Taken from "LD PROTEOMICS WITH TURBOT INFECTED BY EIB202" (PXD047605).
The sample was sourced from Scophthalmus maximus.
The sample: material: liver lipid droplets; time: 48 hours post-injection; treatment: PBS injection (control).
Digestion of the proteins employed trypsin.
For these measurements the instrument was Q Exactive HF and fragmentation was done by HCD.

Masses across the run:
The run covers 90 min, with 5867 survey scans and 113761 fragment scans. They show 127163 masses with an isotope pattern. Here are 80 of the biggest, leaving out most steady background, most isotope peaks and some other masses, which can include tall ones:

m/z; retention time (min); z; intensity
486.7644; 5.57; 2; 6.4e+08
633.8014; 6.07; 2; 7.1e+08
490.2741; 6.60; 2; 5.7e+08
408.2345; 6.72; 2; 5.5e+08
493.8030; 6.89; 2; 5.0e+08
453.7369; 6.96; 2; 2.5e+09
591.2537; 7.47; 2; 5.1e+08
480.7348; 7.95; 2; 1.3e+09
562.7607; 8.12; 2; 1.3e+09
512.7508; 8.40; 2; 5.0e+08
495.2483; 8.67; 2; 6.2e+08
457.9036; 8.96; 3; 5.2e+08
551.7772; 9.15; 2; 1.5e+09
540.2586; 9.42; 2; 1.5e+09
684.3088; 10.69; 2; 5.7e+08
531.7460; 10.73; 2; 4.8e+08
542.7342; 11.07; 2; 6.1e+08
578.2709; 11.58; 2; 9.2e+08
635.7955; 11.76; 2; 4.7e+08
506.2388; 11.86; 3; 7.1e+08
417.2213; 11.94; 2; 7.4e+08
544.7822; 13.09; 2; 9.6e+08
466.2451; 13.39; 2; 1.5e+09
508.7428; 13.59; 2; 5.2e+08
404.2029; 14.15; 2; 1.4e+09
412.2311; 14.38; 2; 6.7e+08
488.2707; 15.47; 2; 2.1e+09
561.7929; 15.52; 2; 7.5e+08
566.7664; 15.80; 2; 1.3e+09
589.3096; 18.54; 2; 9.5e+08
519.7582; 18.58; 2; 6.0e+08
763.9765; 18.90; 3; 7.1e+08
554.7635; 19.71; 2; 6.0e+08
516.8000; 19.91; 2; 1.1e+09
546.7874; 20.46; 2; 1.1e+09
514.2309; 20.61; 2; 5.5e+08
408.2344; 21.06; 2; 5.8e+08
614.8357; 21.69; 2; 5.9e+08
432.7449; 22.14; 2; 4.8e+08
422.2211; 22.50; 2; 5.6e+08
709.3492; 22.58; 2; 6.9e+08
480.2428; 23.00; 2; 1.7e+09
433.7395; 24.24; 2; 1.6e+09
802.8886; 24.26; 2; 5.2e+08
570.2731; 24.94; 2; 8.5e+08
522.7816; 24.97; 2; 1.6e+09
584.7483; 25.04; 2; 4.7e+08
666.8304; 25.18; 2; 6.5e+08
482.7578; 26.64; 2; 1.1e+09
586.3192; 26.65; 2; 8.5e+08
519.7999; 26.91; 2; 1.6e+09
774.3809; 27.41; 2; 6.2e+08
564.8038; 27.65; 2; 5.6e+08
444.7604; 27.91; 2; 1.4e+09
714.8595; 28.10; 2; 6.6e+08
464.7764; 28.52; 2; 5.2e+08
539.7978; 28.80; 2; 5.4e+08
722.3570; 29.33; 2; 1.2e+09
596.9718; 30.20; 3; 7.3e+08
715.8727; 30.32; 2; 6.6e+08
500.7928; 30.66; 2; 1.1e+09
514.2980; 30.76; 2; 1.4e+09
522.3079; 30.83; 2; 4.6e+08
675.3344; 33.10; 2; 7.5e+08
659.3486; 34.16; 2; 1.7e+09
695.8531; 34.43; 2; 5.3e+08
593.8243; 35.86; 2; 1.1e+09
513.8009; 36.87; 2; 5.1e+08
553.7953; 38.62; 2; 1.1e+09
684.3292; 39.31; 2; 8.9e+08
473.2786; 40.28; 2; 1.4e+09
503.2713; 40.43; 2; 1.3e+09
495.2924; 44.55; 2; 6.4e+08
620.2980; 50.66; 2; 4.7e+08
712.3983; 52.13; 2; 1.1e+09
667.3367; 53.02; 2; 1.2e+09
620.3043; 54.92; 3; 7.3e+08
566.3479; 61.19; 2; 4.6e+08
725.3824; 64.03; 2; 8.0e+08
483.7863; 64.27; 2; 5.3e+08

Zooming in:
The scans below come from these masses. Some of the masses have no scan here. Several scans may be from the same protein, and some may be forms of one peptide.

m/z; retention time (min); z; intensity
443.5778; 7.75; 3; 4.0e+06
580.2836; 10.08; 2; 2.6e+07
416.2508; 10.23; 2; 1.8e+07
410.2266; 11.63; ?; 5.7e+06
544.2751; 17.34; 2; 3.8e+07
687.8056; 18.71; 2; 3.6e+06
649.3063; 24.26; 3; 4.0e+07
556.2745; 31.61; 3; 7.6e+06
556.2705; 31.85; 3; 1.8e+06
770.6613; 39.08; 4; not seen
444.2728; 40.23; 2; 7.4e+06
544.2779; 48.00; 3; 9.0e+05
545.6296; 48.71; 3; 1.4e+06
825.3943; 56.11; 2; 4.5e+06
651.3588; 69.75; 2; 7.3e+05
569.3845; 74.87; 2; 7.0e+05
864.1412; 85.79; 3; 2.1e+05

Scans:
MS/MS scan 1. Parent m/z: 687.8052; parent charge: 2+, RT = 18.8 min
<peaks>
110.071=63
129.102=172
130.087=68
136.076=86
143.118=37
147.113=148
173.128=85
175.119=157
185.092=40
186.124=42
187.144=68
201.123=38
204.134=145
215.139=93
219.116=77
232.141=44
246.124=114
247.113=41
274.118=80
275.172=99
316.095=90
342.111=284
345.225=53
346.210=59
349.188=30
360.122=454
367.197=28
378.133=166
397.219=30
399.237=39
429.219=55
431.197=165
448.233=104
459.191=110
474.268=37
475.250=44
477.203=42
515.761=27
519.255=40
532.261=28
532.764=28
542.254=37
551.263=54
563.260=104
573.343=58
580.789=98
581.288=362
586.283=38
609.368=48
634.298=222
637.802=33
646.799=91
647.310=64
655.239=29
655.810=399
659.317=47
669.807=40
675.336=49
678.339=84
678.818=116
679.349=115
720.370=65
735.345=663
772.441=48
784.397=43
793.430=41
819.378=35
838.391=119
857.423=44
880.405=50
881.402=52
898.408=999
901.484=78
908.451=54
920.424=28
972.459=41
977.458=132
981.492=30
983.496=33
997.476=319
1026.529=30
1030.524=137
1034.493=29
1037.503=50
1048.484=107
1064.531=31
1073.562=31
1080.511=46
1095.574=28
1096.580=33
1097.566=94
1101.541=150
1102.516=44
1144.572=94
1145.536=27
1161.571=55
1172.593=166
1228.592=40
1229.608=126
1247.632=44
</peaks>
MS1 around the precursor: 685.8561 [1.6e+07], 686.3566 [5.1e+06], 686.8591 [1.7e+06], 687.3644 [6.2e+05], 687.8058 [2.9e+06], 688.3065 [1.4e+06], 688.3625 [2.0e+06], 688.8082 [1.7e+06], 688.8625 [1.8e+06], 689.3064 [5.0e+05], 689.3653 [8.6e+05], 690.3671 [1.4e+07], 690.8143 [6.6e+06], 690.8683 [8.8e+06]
Possible peptides:
1) ETM[Oxidation]VYTADC[Carbamidomethyl]LR - very strong
From: Putative cytochrome b-c1 complex subunit 2 mitochondrial-like (LOC118288832, A0A2U9CT91)
Fragment assignments:
- 136.08: imm Y
- 175.12: y(1)
- 360.12: b(3)-H2O
- 378.13: b(3)
- 448.23: y(3)
- 459.19: b(4)-H2O
- 477.20: b(4)
- 563.26: y(4)
- 634.30: y(5)
- 655.81: p-CH4SO++
- 735.35: y(6)
- 880.41: y(7)-H2O
- 881.40: y(7)-H2O iso1
- 898.41: y(7)
- 997.48: y(8)
- 1080.51: y(9)-CH4SO
Probably co-isolated: RLEPLYEEAAGK, 2+, precursor 688.36. Ions: y(1) 147.11, y(2) 204.13, y(3) 275.17, y(4) 346.21, b(3) 399.24, y(5) 475.25, b(5) 609.37, b(8) 1030.52, b(10) 1172.59, b(11) 1229.61

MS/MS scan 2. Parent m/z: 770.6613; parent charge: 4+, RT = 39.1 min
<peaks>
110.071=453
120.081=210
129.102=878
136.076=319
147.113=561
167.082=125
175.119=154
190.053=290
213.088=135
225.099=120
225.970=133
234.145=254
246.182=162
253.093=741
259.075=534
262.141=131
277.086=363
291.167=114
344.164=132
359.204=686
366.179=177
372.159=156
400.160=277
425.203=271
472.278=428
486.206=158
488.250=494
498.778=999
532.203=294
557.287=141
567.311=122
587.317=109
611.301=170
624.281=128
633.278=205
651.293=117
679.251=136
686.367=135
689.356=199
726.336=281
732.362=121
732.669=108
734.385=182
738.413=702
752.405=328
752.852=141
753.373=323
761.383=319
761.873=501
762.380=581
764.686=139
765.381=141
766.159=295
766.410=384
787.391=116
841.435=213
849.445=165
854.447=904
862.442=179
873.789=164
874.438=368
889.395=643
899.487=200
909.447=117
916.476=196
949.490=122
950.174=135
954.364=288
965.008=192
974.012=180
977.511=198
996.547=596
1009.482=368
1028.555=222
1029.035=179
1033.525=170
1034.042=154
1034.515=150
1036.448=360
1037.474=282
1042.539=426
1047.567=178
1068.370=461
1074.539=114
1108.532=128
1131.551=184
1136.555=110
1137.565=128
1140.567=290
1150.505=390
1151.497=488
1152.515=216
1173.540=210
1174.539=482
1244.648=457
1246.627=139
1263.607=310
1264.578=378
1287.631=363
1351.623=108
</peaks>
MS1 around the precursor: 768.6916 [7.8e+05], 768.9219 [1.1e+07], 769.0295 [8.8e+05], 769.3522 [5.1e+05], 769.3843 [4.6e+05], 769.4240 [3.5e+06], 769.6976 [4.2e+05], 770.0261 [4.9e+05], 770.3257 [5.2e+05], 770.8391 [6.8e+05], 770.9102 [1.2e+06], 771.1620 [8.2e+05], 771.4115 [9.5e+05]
Possible peptides:
1) RSEALTESLSGLKPFTAASHPPQNVQVSK - strong
From: Putative cytochrome b-c1 complex subunit 2 mitochondrial-like (LOC118288832, A0A2U9CT91)
Fragment assignments:
- 110.07: imm H
- 120.08: imm F
- 129.10: y(1)-H2O
- 147.11: y(1)
- 234.15: y(2)
- 488.25: internal-PFTAA
- 498.78: y(9)++
- 557.29: b(11)-H2O++
- 567.31: y(10)++
- 766.16: p-H2O++++
- 766.41: p-NH3++++
- 787.39: b(7)
- 854.45: y(16)++
- 873.79: b(25)+++
- 874.44: b(8)
- 899.49: y(8)
- 916.48: b(26)+++
- 949.49: b(27)+++
- 965.01: b(19)-H2O++
- 974.01: b(19)++
- 996.55: y(9)
- 1033.53: b(20)-H2O++
- 1034.04: b(20)-NH3++
- 1042.54: b(20)++
- 1074.54: b(10)
- 1131.55: b(11)
- 1244.65: b(12)
Probably co-isolated: EM[Oxidation]INFYDSVYDK, 2+, precursor 770.33. Ions: y(2) 262.14, b(2) 277.09, y(3) 425.20, y(5) 611.30, y(7) 889.40, y(9) 1150.51

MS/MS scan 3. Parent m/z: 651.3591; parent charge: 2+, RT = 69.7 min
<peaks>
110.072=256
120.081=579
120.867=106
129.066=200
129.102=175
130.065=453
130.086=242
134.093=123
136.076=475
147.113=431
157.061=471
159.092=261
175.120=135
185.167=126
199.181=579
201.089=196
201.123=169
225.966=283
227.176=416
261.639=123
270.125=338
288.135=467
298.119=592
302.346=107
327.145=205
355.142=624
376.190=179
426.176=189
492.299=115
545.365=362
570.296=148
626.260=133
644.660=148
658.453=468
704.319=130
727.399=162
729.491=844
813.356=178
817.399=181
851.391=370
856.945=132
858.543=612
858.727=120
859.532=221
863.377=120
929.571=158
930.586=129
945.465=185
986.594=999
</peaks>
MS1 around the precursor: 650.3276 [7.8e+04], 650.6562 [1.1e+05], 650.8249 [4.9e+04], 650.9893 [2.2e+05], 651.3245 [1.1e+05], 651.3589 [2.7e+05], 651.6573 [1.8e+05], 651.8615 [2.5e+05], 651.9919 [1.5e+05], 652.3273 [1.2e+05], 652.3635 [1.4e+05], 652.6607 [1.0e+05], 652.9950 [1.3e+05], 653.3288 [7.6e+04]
Possible peptides:
1) EWGAEALTALIK - very strong
From: Protein MON2 homolog (MON2, A0A8D3DTR2)
Fragment assignments:
- 129.07: internal-GA
- 129.10: y(1)-H2O
- 130.09: y(1)-NH3
- 147.11: y(1)
- 159.09: imm W
- 199.18: internal-LI-CO
- 201.09: internal-AE
- 227.18: internal-LI
- 288.14: a(2)
- 298.12: b(2)-H2O
- 355.14: b(3)-H2O
- 426.18: b(4)-H2O
- 545.37: y(5)
- 626.26: b(6)-H2O
- 658.45: y(6)
- 729.49: y(7)
- 929.57: y(9)
- 986.59: y(10)

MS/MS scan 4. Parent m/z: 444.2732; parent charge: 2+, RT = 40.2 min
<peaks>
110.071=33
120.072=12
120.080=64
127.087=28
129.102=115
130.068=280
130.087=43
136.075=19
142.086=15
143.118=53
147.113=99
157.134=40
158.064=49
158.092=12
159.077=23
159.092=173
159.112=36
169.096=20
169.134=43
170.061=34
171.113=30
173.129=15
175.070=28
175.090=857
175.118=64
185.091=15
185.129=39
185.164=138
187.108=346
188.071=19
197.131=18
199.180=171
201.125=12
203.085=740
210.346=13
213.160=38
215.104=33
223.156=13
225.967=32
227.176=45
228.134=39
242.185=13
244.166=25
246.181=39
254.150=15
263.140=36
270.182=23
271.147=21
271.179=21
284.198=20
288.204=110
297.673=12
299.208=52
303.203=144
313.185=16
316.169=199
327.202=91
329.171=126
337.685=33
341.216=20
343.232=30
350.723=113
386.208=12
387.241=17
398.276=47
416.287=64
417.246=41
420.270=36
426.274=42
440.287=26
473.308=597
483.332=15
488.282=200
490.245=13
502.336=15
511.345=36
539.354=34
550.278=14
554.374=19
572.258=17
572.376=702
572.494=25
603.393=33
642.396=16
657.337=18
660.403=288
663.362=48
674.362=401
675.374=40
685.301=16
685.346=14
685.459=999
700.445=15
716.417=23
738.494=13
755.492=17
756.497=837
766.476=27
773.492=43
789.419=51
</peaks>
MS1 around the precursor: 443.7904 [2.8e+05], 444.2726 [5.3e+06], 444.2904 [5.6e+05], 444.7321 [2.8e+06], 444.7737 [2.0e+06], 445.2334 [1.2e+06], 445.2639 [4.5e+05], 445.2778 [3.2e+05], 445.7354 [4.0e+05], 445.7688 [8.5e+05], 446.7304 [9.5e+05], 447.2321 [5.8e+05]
Possible peptides:
1) MALVGLGVK - very strong
From: Putative cytochrome b-c1 complex subunit 2 mitochondrial-like (LOC118288832, A0A2U9CT91)
Fragment assignments:
- 129.10: y(1)-H2O
- 130.09: y(1)-NH3
- 143.12: internal-GL-CO
- 147.11: y(1)
- 157.13: internal-AL-CO
- 171.11: internal-GL
- 175.09: a(2)
- 185.13: internal-AL
- 185.16: internal-LV-CO
- 203.09: b(2)
- 213.16: internal-LV
- 228.13: internal-GLG
- 246.18: y(2)
- 270.18: internal-LVG
- 284.20: internal-ALV
- 303.20: y(3)
- 316.17: b(3)
- 327.20: internal-VGLG
- 341.22: internal-ALVG
- 343.23: y(7)++
- 398.28: y(4)-H2O
- 416.29: y(4)
- 473.31: y(5)
- 572.38: y(6)
- 685.46: y(7)
- 756.50: y(8)

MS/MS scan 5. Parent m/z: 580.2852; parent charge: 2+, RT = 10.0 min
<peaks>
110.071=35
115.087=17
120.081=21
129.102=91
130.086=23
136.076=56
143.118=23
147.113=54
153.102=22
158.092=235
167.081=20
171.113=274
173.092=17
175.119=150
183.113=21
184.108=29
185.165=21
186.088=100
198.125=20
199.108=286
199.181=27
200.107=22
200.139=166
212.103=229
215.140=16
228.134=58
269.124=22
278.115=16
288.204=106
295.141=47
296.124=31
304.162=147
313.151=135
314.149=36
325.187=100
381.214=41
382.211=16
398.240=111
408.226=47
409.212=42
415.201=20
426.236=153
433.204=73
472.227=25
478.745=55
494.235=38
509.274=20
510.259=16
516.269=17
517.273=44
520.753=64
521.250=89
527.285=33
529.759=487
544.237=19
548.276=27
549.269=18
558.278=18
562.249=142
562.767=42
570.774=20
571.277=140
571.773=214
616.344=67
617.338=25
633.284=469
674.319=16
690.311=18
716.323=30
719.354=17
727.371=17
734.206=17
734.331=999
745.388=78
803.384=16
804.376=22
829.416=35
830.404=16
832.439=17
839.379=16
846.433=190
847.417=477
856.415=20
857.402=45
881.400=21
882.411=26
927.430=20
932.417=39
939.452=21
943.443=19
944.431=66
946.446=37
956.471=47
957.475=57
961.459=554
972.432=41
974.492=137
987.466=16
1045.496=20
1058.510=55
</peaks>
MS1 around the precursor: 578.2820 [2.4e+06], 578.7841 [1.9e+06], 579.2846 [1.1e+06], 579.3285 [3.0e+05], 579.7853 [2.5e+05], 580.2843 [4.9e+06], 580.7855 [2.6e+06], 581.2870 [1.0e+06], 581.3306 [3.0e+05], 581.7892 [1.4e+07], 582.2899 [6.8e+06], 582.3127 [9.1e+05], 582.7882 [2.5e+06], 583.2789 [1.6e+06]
Possible peptides:
1) TPNLTAEEER - very strong
From: Urocanate hydratase (uroc1, A0A8D2ZGY2)
Fragment assignments:
- 158.09: y(1)-NH3
- 171.11: a(2)
- 173.09: internal-TA
- 175.12: y(1)
- 184.11: internal-PN-CO
- 199.11: b(2)
- 200.14: internal-NL-CO
- 212.10: internal-PN
- 215.14: internal-LT
- 228.13: internal-NL
- 295.14: b(3)-H2O
- 296.12: b(3)-NH3
- 304.16: y(2)
- 313.15: b(3)
- 325.19: internal-PNL
- 398.24: a(4)
- 408.23: b(4)-H2O
- 409.21: b(4)-NH3
- 426.24: b(4)
- 433.20: y(3)
- 472.23: y(8)-H2O++
- 509.27: b(5)-H2O
- 510.26: b(5)-NH3
- 520.75: y(9)-H2O++
- 521.25: y(9)-NH3++
- 527.29: b(5)
- 529.76: y(9)++
- 544.24: y(4)-H2O
- 562.25: y(4)
- 571.28: p-H2O++
- 571.77: p-NH3++
- 633.28: y(5)
- 716.32: y(6)-H2O
- 734.33: y(6)
- 839.38: b(8)-NH3
- 847.42: y(7)
- 943.44: y(8)-H2O
- 944.43: y(8)-NH3
- 961.46: y(8)
- 1058.51: y(9)

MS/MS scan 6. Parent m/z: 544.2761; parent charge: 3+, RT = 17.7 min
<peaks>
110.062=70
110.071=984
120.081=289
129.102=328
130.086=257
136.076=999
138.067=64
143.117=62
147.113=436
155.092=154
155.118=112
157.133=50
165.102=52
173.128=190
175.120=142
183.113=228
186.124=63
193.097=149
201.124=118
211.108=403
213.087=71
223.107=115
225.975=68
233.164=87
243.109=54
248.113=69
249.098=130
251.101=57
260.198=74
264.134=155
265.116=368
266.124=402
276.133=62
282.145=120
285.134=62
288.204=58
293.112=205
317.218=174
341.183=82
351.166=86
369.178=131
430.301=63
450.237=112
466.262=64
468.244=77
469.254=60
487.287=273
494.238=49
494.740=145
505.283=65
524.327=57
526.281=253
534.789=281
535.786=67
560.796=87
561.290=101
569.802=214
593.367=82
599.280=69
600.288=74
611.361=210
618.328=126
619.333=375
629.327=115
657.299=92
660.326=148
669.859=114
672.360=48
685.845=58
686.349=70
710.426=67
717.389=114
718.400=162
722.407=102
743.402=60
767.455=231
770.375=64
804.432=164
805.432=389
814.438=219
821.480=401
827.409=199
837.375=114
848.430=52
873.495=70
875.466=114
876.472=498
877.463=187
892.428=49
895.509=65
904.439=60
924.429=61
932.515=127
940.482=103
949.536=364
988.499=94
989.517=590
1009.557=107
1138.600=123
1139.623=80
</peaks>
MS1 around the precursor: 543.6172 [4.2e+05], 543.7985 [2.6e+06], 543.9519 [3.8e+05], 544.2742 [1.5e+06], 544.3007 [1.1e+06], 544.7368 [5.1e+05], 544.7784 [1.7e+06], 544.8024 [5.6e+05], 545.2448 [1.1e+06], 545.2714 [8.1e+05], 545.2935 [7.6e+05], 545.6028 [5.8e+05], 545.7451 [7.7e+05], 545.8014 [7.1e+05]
Possible peptides:
1) YETVENQGVSHVLR - very strong
From: Putative cytochrome b-c1 complex subunit 2 mitochondrial-like (LOC118288832, A0A2U9CT91)
Fragment assignments:
- 110.07: imm H
- 136.08: imm Y
- 175.12: y(1)
- 265.12: a(2)
- 288.20: y(2)
- 293.11: b(2)
- 505.28: y(9)++
- 524.33: y(4)
- 560.80: y(10)-H2O++
- 561.29: y(10)-NH3++
- 569.80: y(10)++
- 611.36: y(5)
- 619.33: y(11)++
- 669.86: y(12)++
- 710.43: y(6)
- 767.46: y(7)
- 895.51: y(8)
- 1009.56: y(9)
- 1138.60: y(10)

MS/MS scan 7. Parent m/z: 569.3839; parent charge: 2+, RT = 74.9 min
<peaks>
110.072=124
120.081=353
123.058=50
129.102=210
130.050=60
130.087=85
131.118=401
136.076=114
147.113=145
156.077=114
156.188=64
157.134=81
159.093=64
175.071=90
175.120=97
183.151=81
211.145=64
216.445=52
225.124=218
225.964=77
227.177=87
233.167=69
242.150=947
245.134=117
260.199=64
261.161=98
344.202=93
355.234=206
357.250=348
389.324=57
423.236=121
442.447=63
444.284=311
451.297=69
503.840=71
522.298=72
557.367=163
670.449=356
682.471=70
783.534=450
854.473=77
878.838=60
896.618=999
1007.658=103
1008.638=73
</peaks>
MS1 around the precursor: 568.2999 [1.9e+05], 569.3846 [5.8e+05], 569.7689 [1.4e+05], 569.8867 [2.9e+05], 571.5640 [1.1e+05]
Possible peptides:
1) LQLLLLSPLK - very strong
From: Protein MON2 homolog (MON2, A0A8D3DTR2)
Fragment assignments:
- 129.10: y(1)-H2O
- 130.09: y(1)-NH3
- 147.11: y(1)
- 183.15: internal-PL-CO
- 211.15: internal-PL
- 225.12: b(2)-NH3
- 227.18: internal-LL
- 242.15: b(2)
- 260.20: y(2)
- 355.23: b(3)
- 357.25: y(3)
- 444.28: y(4)
- 451.30: b(4)-NH3
- 503.84: y(9)-H2O++
- 557.37: y(5)
- 670.45: y(6)
- 783.53: y(7)
- 896.62: y(8)
- 1007.66: y(9)-NH3

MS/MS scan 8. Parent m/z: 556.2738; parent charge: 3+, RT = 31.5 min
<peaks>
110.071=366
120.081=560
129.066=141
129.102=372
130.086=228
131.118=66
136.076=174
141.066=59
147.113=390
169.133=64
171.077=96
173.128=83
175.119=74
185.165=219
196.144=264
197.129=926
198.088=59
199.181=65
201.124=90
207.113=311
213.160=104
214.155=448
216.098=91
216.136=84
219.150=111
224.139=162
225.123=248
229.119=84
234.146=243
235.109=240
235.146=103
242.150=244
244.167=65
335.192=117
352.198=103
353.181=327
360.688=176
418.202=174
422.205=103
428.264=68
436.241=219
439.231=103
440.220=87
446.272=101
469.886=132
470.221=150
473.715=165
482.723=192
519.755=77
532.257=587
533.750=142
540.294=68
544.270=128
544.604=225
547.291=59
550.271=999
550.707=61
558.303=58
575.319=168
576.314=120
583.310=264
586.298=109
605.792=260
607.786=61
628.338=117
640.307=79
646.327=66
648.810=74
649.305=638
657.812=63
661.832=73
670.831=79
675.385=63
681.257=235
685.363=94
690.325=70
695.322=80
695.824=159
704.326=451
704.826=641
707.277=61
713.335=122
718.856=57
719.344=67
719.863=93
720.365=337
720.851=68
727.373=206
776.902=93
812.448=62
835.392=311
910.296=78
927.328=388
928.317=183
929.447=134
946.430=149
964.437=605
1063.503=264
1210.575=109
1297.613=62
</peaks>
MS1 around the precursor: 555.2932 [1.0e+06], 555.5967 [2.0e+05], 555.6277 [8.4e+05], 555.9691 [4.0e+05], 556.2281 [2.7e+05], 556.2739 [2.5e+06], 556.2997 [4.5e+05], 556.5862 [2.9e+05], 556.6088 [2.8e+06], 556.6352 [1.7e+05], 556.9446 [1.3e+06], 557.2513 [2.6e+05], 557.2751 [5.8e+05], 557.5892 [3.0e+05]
Possible peptides:
1) QLQSFVEDHFTTSK - very strong
From: Putative cytochrome b-c1 complex subunit 2 mitochondrial-like (LOC118288832, A0A2U9CT91)
Fragment assignments:
- 110.07: imm H
- 120.08: imm F
- 129.10: y(1)-H2O
- 130.09: y(1)-NH3
- 147.11: y(1)
- 198.09: internal-QS-H2O
- 201.12: internal-VE-CO
- 207.11: internal-SF-CO
- 214.16: a(2)
- 216.10: internal-QS
- 216.14: y(2)-H2O
- 224.14: b(2)-H2O
- 225.12: b(2)-NH3
- 229.12: internal-VE
- 234.15: y(2)
- 235.11: internal-SF
- 242.15: b(2)
- 335.19: y(3)
- 352.20: b(3)-H2O
- 353.18: b(3)-NH3
- 360.69: y(6)++
- 418.20: y(7)++
- 436.24: y(4)
- 439.23: b(4)-H2O
- 440.22: b(4)-NH3
- 473.72: y(8)-H2O++
- 482.72: y(8)++
- 532.26: y(9)++
- 533.75: b(9)-H2O++
- 550.27: p-H2O+++
- 583.31: y(5)
- 586.30: b(5)-H2O
- 605.79: y(10)++
- 607.79: b(10)-NH3++
- 640.31: y(11)-H2O++
- 649.31: y(11)++
- 657.81: b(11)-H2O++
- 685.36: b(6)-H2O
- 704.33: y(12)-H2O++
- 704.83: y(12)-NH3++
- 713.34: y(12)++
- 720.37: y(6)
- 835.39: y(7)
- 929.45: b(8)-H2O
- 946.43: y(8)-H2O
- 964.44: y(8)
- 1063.50: y(9)
- 1210.58: y(10)
- 1297.61: y(11)

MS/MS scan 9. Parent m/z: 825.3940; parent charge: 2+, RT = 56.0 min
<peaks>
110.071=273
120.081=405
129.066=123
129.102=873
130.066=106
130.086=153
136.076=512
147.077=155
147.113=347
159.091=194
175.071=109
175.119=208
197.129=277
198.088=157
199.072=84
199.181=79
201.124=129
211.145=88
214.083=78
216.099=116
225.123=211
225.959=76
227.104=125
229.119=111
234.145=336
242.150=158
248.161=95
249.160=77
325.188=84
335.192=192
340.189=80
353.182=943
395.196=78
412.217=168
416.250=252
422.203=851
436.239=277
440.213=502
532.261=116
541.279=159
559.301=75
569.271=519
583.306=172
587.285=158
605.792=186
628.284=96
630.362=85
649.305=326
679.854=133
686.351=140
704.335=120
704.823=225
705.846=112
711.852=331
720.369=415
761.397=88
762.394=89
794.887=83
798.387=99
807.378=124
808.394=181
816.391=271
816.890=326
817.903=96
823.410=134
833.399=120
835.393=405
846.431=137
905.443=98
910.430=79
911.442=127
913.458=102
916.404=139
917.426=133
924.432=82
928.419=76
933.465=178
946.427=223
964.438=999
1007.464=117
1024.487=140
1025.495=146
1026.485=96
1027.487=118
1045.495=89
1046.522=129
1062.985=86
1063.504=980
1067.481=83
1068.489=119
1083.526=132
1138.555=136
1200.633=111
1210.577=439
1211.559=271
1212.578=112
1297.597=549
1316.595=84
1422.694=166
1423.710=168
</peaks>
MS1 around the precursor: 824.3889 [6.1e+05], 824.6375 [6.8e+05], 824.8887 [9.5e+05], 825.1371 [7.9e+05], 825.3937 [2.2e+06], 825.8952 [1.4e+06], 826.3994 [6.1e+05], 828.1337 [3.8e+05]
Against scan 8, this peptide measures about 17.03 Da lighter. Shared peaks include that scan's y(7), y(8), y(9), y(9)++, y(10), y(10)++, y(11) and y(11)++. Shifted by that mass: that scan's b(2) to 225.12.
Possible peptides:
1) [Gln->pyro-Glu]-QLQSFVEDHFTTSK - very strong
From: Putative cytochrome b-c1 complex subunit 2 mitochondrial-like (LOC118288832, A0A2U9CT91)
Fragment assignments:
- 110.07: imm H
- 120.08: imm F
- 129.10: y(1)-H2O
- 130.09: y(1)-NH3
- 147.11: y(1)
- 197.13: a(2)
- 198.09: internal-QS-H2O
- 201.12: internal-VE-CO
- 216.10: internal-QS
- 225.12: b(2)
- 229.12: internal-VE
- 234.15: y(2)
- 242.15: internal-LQ
- 325.19: a(3)
- 335.19: y(3)
- 353.18: b(3)
- 412.22: a(4)
- 422.20: b(4)-H2O
- 436.24: y(4)
- 440.21: b(4)
- 532.26: y(9)++
- 569.27: b(5)-H2O
- 583.31: y(5)
- 587.29: b(5)
- 605.79: y(10)++
- 649.31: y(11)++
- 686.35: b(6)
- 704.34: y(12)-H2O++
- 704.82: y(12)-NH3++
- 720.37: y(6)
- 816.39: p-H2O++
- 816.89: p-NH3++
- 835.39: y(7)
- 946.43: y(8)-H2O
- 964.44: y(8)
- 1045.50: y(9)-H2O
- 1063.50: y(9)
- 1067.48: b(9)
- 1210.58: y(10)
- 1297.60: y(11)

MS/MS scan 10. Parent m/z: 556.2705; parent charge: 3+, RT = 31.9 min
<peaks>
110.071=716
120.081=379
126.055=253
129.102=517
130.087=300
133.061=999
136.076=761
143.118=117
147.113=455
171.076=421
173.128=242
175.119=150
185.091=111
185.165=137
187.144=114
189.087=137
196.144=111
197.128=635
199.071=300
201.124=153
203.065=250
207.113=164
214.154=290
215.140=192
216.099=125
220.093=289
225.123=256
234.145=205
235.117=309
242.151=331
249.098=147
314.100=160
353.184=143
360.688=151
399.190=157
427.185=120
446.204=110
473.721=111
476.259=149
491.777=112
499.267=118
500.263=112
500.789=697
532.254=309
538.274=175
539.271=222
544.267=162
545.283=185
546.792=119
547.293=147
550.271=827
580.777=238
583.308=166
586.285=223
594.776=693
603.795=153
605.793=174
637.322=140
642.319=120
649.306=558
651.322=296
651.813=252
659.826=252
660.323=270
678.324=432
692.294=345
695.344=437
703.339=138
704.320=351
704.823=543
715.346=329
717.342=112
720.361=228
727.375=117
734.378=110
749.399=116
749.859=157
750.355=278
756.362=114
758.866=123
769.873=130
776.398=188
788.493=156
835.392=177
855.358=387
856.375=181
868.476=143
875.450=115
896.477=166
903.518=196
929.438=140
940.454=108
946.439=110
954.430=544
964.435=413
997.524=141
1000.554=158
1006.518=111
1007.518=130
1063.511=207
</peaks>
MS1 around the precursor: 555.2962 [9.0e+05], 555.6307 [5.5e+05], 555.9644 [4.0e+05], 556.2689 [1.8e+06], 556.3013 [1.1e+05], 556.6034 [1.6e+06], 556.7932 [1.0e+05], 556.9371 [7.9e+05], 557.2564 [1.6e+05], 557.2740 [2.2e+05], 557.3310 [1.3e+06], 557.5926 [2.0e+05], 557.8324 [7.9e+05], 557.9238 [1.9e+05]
Same precursor as scan 8 and at about the same time. Shared peaks include scan 8's y(6), y(6)++, y(7), y(8), y(9), y(9)++, y(10)++ and y(11)++.
Possible peptides:
1) QLQSFVEDHFTTSK - strong
From: Putative cytochrome b-c1 complex subunit 2 mitochondrial-like (LOC118288832, A0A2U9CT91)
Fragment assignments:
- 110.07: imm H
- 120.08: imm F
- 129.10: y(1)-H2O
- 130.09: y(1)-NH3
- 147.11: y(1)
- 214.15: a(2)
- 225.12: b(2)-NH3
- 234.15: y(2)
- 242.15: b(2)
- 353.18: b(3)-NH3
- 360.69: y(6)++
- 473.72: y(8)-H2O++
- 532.25: y(9)++
- 550.27: p-H2O+++
- 583.31: y(5)
- 605.79: y(10)++
- 649.31: y(11)++
- 703.34: y(6)-NH3
- 704.32: y(12)-H2O++
- 704.82: y(12)-NH3++
- 717.34: b(12)++
- 720.36: y(6)
- 769.87: y(13)++
- 835.39: y(7)
- 929.44: b(8)-H2O
- 946.44: y(8)-H2O
- 964.44: y(8)
- 1063.51: y(9)

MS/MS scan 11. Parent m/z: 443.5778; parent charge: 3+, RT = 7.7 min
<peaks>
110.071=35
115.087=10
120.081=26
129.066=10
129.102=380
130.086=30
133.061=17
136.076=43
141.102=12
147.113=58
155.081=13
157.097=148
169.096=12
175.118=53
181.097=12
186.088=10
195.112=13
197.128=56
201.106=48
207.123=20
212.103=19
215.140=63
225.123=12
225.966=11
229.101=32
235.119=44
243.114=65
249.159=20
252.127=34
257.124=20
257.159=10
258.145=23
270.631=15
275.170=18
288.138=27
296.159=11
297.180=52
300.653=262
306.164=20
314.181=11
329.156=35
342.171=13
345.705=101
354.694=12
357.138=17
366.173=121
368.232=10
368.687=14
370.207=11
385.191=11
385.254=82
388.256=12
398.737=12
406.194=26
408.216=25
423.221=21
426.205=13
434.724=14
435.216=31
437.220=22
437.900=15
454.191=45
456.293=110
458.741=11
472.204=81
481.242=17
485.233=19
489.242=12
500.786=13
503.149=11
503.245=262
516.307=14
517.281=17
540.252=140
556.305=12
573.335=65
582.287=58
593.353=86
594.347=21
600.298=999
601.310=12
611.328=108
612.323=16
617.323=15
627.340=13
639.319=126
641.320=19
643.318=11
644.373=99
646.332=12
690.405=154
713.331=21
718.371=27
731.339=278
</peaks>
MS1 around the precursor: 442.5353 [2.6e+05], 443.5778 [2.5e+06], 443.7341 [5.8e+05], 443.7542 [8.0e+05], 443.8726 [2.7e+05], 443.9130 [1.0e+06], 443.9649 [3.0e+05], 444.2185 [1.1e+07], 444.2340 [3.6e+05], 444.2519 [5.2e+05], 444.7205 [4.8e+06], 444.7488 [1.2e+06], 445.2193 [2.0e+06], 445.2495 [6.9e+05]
Possible peptides:
1) GRDPNVPHAPIR - very strong
From: Urocanate hydratase (uroc1, A0A8D2ZGY2)
Fragment assignments:
- 110.07: imm H
- 175.12: y(1)
- 270.63: b(5)++
- 297.18: y(5)++
- 329.16: b(3)
- 345.71: y(6)++
- 368.23: y(3)-NH3
- 368.69: b(7)++
- 385.25: y(3)
- 426.21: b(4)
- 437.22: b(8)++
- 437.90: p-NH3+++
- 456.29: y(4)
- 500.79: y(9)++
- 540.25: b(5)
- 593.35: y(5)
- 611.33: a(6)
- 627.34: y(11)-H2O++
- 639.32: b(6)
- 690.41: y(6)
Probably co-isolated: GVMPPGSDK, 2+, precursor 444.22. Ions: y(1) 147.11, b(2) 157.10, b(3) 288.14, b(4) 385.19, y(4) 406.19, y(5) 503.25, y(6) 600.30, y(7) 731.34

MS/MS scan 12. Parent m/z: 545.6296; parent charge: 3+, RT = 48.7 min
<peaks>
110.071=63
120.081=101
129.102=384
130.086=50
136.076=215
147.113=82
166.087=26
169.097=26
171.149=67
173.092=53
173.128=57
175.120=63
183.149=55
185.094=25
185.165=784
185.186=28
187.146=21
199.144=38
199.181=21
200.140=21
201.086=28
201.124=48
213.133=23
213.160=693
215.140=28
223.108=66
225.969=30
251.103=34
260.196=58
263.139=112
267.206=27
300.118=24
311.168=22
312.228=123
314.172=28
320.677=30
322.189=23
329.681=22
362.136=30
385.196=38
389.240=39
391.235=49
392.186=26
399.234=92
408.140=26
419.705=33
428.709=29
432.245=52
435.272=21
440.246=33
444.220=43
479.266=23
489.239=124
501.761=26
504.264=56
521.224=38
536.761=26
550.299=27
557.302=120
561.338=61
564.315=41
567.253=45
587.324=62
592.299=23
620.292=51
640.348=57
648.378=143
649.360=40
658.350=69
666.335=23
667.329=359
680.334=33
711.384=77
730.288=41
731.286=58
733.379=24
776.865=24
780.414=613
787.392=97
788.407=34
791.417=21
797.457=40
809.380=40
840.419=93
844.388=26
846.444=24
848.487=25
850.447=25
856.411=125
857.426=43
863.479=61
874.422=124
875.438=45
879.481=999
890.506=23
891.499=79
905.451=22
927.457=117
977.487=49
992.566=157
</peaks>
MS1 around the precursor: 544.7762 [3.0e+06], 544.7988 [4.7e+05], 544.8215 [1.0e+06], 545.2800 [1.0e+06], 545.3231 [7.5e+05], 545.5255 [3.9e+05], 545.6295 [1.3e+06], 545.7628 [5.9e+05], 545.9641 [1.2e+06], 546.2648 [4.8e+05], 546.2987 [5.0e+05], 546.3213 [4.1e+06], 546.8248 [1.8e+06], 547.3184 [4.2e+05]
Possible peptides:
1) RSEALTESLSGLKPF - very strong
From: Putative cytochrome b-c1 complex subunit 2 mitochondrial-like (LOC118288832, A0A2U9CT91)
Fragment assignments:
- 120.08: imm F
- 166.09: y(1)
- 263.14: y(2)
- 320.68: b(6)-H2O++
- 329.68: b(6)++
- 385.20: b(7)-H2O++
- 391.24: y(3)
- 428.71: b(8)-H2O++
- 444.22: b(4)
- 557.30: b(5)
- 561.34: y(5)
- 587.32: y(11)-H2O++
- 640.35: b(6)-H2O
- 648.38: y(6)
- 658.35: b(6)
- 787.39: b(7)
- 848.49: y(8)
- 856.41: b(8)-H2O
- 874.42: b(8)

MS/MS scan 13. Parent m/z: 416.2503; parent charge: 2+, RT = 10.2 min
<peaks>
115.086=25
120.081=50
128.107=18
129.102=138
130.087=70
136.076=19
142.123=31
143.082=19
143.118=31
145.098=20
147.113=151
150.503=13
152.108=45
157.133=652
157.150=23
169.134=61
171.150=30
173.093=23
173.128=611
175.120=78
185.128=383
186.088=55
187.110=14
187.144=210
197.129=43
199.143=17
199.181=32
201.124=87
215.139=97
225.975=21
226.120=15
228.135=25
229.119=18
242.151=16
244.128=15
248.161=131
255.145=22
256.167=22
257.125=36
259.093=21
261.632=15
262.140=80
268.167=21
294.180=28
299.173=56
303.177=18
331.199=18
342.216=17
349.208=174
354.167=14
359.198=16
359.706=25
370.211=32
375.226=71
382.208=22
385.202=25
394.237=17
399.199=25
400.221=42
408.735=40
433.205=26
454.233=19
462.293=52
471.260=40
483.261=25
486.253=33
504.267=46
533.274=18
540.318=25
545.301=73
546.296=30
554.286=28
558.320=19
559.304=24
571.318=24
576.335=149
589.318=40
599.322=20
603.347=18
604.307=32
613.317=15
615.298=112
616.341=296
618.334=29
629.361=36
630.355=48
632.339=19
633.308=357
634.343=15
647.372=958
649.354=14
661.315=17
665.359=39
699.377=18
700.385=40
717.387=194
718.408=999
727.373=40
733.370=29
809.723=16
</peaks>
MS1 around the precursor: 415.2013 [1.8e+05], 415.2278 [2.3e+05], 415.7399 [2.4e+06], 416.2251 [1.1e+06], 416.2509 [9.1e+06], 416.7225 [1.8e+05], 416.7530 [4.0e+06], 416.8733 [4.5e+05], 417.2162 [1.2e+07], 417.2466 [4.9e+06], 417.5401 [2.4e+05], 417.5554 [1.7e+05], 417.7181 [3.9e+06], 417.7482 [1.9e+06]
Possible peptides:
1) LAANLTTK - very strong
From: Putative cytochrome b-c1 complex subunit 2 mitochondrial-like (LOC118288832, A0A2U9CT91)
Fragment assignments:
- 115.09: internal-AA-CO
- 129.10: y(1)-H2O
- 130.09: y(1)-NH3
- 143.08: internal-AA
- 147.11: y(1)
- 157.13: a(2)
- 185.13: b(2)
- 186.09: internal-AN
- 187.14: internal-LT-CO
- 197.13: internal-LT-H2O
- 215.14: internal-LT
- 228.14: internal-NL
- 248.16: y(2)
- 256.17: b(3)
- 257.13: internal-AAN
- 299.17: internal-ANL
- 331.20: y(3)-H2O
- 342.22: a(4)
- 349.21: y(3)
- 359.71: y(7)++
- 370.21: b(4)
- 400.22: internal-ANLT
- 462.29: y(4)
- 558.32: y(5)-H2O
- 559.30: y(5)-NH3
- 576.34: y(5)
- 629.36: y(6)-H2O
- 647.37: y(6)
- 718.41: y(7)

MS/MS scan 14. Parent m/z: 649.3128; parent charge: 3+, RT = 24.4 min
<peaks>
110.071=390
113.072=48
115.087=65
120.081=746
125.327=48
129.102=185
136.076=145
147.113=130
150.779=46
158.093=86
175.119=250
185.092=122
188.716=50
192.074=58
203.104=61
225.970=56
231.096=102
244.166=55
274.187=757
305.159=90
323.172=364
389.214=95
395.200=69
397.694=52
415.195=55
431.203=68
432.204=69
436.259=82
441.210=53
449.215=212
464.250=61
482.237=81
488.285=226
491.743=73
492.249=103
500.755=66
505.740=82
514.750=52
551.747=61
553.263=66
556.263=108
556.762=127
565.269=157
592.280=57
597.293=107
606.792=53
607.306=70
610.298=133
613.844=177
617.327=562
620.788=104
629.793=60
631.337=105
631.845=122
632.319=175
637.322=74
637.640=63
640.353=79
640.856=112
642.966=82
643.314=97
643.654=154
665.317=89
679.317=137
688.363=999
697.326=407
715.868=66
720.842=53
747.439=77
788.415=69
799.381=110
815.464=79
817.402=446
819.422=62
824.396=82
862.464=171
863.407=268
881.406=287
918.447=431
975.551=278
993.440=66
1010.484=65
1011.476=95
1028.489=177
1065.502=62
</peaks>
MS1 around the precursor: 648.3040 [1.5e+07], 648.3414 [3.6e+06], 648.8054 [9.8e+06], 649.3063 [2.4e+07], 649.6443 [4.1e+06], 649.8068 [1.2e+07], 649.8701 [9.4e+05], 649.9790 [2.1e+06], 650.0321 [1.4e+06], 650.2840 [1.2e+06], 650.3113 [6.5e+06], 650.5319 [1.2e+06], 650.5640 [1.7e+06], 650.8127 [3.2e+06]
Possible peptides:
1) GSIHSQSPSFTEAEVDVR - very strong
From: Protein MON2 homolog (MON2, A0A8D3DTR2)
Fragment assignments:
- 110.07: imm H
- 120.08: imm F
- 158.09: y(1)-NH3
- 175.12: y(1)
- 185.09: internal-SP
- 274.19: y(2)
- 389.21: y(3)
- 395.20: b(4)
- 397.69: b(8)++
- 432.20: b(9)-H2O++
- 441.21: b(9)++
- 482.24: b(5)
- 488.29: y(4)
- 505.74: b(10)-H2O++
- 514.75: b(10)++
- 556.26: b(11)-H2O++
- 556.76: b(11)-NH3++
- 565.27: b(11)++
- 592.28: b(6)-H2O
- 610.30: b(6)
- 617.33: y(5)
- 620.79: b(12)-H2O++
- 629.79: b(12)++
- 643.31: p-H2O+++
- 643.65: p-H2O+++ iso1
- 665.32: b(13)++
- 679.32: b(7)-H2O
- 688.36: y(6)
- 697.33: b(7)
- 799.38: y(7)-H2O
- 817.40: y(7)
- 863.41: b(9)-H2O
- 881.41: b(9)
- 918.45: y(8)
- 1010.48: b(10)-H2O
- 1028.49: b(10)
- 1065.50: y(9)

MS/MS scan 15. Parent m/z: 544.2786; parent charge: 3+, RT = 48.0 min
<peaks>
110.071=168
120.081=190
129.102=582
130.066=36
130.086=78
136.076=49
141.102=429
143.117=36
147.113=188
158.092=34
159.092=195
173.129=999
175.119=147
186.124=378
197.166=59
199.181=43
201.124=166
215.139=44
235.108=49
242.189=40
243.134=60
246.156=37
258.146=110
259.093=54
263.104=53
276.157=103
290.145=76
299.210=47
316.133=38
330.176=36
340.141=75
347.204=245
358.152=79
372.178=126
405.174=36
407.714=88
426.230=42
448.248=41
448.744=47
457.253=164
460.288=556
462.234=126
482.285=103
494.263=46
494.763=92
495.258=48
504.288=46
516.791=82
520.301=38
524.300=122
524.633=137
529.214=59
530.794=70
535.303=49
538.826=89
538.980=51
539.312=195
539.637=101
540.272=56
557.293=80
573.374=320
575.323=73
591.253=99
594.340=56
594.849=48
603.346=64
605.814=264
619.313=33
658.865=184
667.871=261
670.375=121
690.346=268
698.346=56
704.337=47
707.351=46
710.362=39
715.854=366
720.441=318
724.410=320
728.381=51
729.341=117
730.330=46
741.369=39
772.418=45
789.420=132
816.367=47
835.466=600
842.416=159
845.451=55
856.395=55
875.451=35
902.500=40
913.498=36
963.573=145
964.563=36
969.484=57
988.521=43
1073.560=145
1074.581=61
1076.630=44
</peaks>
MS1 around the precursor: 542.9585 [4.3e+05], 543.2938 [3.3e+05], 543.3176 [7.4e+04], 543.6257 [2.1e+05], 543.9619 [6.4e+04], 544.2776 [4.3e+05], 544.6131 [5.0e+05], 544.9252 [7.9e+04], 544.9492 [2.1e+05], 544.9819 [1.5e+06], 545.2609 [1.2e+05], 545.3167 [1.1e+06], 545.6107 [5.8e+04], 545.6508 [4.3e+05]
Possible peptides:
1) SLGYHGNIVDLWEK - very strong
From: Urocanate hydratase (uroc1, A0A8D2ZGY2)
Fragment assignments:
- 110.07: imm H
- 129.10: y(1)-H2O
- 130.07: y(2)-NH3++
- 130.09: y(1)-NH3
- 136.08: imm Y
- 147.11: y(1)
- 159.09: imm W
- 173.13: a(2)
- 201.12: b(2)
- 258.15: b(3)
- 276.16: y(2)
- 358.15: internal-GYH
- 462.23: y(3)
- 575.32: y(4)
- 605.81: y(10)++
- 690.35: y(5)
- 707.35: y(12)-NH3++
- 715.85: y(12)++
- 729.34: b(7)
- 789.42: y(6)
- 842.42: b(8)
- 902.50: y(7)
- 1073.56: y(9)

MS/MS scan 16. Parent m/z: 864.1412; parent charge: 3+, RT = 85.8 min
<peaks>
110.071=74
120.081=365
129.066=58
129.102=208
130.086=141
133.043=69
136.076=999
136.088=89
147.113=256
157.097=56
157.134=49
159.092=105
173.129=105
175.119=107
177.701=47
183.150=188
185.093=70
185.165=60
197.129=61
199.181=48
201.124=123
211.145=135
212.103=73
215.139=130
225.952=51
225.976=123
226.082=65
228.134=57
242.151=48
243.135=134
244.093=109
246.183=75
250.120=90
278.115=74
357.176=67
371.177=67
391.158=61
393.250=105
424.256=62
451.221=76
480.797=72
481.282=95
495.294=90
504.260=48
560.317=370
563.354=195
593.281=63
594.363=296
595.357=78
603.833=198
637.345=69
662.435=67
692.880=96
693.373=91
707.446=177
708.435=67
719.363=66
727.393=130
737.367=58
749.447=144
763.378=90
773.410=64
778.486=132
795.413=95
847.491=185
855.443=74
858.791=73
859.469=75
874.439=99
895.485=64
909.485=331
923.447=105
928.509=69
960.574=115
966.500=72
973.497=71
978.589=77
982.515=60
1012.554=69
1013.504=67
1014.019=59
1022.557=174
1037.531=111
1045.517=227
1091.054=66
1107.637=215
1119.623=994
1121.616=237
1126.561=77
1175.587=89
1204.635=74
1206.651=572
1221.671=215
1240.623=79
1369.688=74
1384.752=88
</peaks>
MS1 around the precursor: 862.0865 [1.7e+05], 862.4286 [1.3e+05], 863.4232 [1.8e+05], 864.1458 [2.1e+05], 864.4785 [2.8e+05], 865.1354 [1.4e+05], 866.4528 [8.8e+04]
Possible peptides:
1) LPNGLVIASLENYSPLC[Carbamidomethyl]SVGLFVK - very strong
From: Putative cytochrome b-c1 complex subunit 2 mitochondrial-like (LOC118288832, A0A2U9CT91)
Fragment assignments:
- 120.08: imm F
- 129.10: y(1)-H2O
- 130.09: y(1)-NH3
- 133.04: imm C(cam)
- 136.08: imm Y
- 147.11: y(1)
- 157.10: internal-VG
- 173.13: internal-SL-CO
- 183.15: a(2)
- 185.09: internal-SP
- 197.13: y(3)++
- 201.12: internal-SL
- 211.15: b(2)
- 212.10: internal-PN
- 215.14: internal-LE-CO
- 226.08: internal-EN-H2O
- 243.14: internal-LE
- 244.09: internal-EN
- 246.18: y(2)
- 250.12: internal-NY-CO
- 278.12: internal-NY
- 357.18: internal-LEN
- 371.18: internal-PLC[Carbamidomethyl]
- 393.25: y(3)
- 495.29: b(5)
- 560.32: y(10)++
- 563.35: y(5)
- 594.36: b(6)
- 603.83: y(11)++
- 662.44: y(6)
- 707.45: b(7)
- 749.45: y(7)
- 778.49: b(8)
- 847.49: b(9)-H2O
- 909.49: y(8)
- 960.57: b(10)-H2O
- 978.59: b(10)
- 1022.56: y(9)
- 1107.64: b(11)
- 1119.62: y(10)
- 1206.65: y(11)
- 1221.67: b(12)
- 1384.75: b(13)

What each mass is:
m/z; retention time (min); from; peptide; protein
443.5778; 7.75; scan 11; GRDPNVPHAPIR; uroc1
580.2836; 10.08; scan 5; TPNLTAEEER; uroc1
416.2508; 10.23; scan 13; LAANLTTK; Putative cytochrome b-c1 complex subunit 2 mitochondrial-like (A0A2U9CT91)
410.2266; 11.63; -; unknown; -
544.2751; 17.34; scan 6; YETVENQGVSHVLR; Putative cytochrome b-c1 complex subunit 2 mitochondrial-like (A0A2U9CT91)
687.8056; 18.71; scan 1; ETM[Oxidation]VYTADC[Carbamidomethyl]LR; Putative cytochrome b-c1 complex subunit 2 mitochondrial-like (A0A2U9CT91)
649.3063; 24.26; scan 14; GSIHSQSPSFTEAEVDVR; MON2
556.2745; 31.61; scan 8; QLQSFVEDHFTTSK; Putative cytochrome b-c1 complex subunit 2 mitochondrial-like (A0A2U9CT91)
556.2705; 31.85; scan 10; QLQSFVEDHFTTSK; Putative cytochrome b-c1 complex subunit 2 mitochondrial-like (A0A2U9CT91)
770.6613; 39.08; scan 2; RSEALTESLSGLKPFTAASHPPQNVQVSK; Putative cytochrome b-c1 complex subunit 2 mitochondrial-like (A0A2U9CT91)
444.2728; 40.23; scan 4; MALVGLGVK; Putative cytochrome b-c1 complex subunit 2 mitochondrial-like (A0A2U9CT91)
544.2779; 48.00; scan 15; SLGYHGNIVDLWEK; uroc1
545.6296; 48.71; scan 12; RSEALTESLSGLKPF; Putative cytochrome b-c1 complex subunit 2 mitochondrial-like (A0A2U9CT91)
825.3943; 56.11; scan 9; [Gln->pyro-Glu]-QLQSFVEDHFTTSK; Putative cytochrome b-c1 complex subunit 2 mitochondrial-like (A0A2U9CT91)
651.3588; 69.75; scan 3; EWGAEALTALIK; MON2
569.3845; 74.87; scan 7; LQLLLLSPLK; MON2
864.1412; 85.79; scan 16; LPNGLVIASLENYSPLC[Carbamidomethyl]SVGLFVK; Putative cytochrome b-c1 complex subunit 2 mitochondrial-like (A0A2U9CT91)

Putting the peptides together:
- Scans 1, 2, 4, 6, 8, 9, 10, 12, 13 and 16: 8 peptides of Putative cytochrome b-c1 complex subunit 2 mitochondrial-like (LOC118288832, A0A2U9CT91). These scans cover residues 20-72, 77-98, 123-133 and 210-232 of its 459 residues.
- Scans 3, 7 and 14: 3 peptides of Protein MON2 homolog (MON2, A0A8D3DTR2). These scans cover residues 823-834, 851-860 and 1553-1570 of its 1714 residues.
- Scans 5, 11 and 15: 3 peptides of Urocanate hydratase (uroc1, A0A8D2ZGY2). These scans cover residues 129-150 and 419-432 of its 783 residues.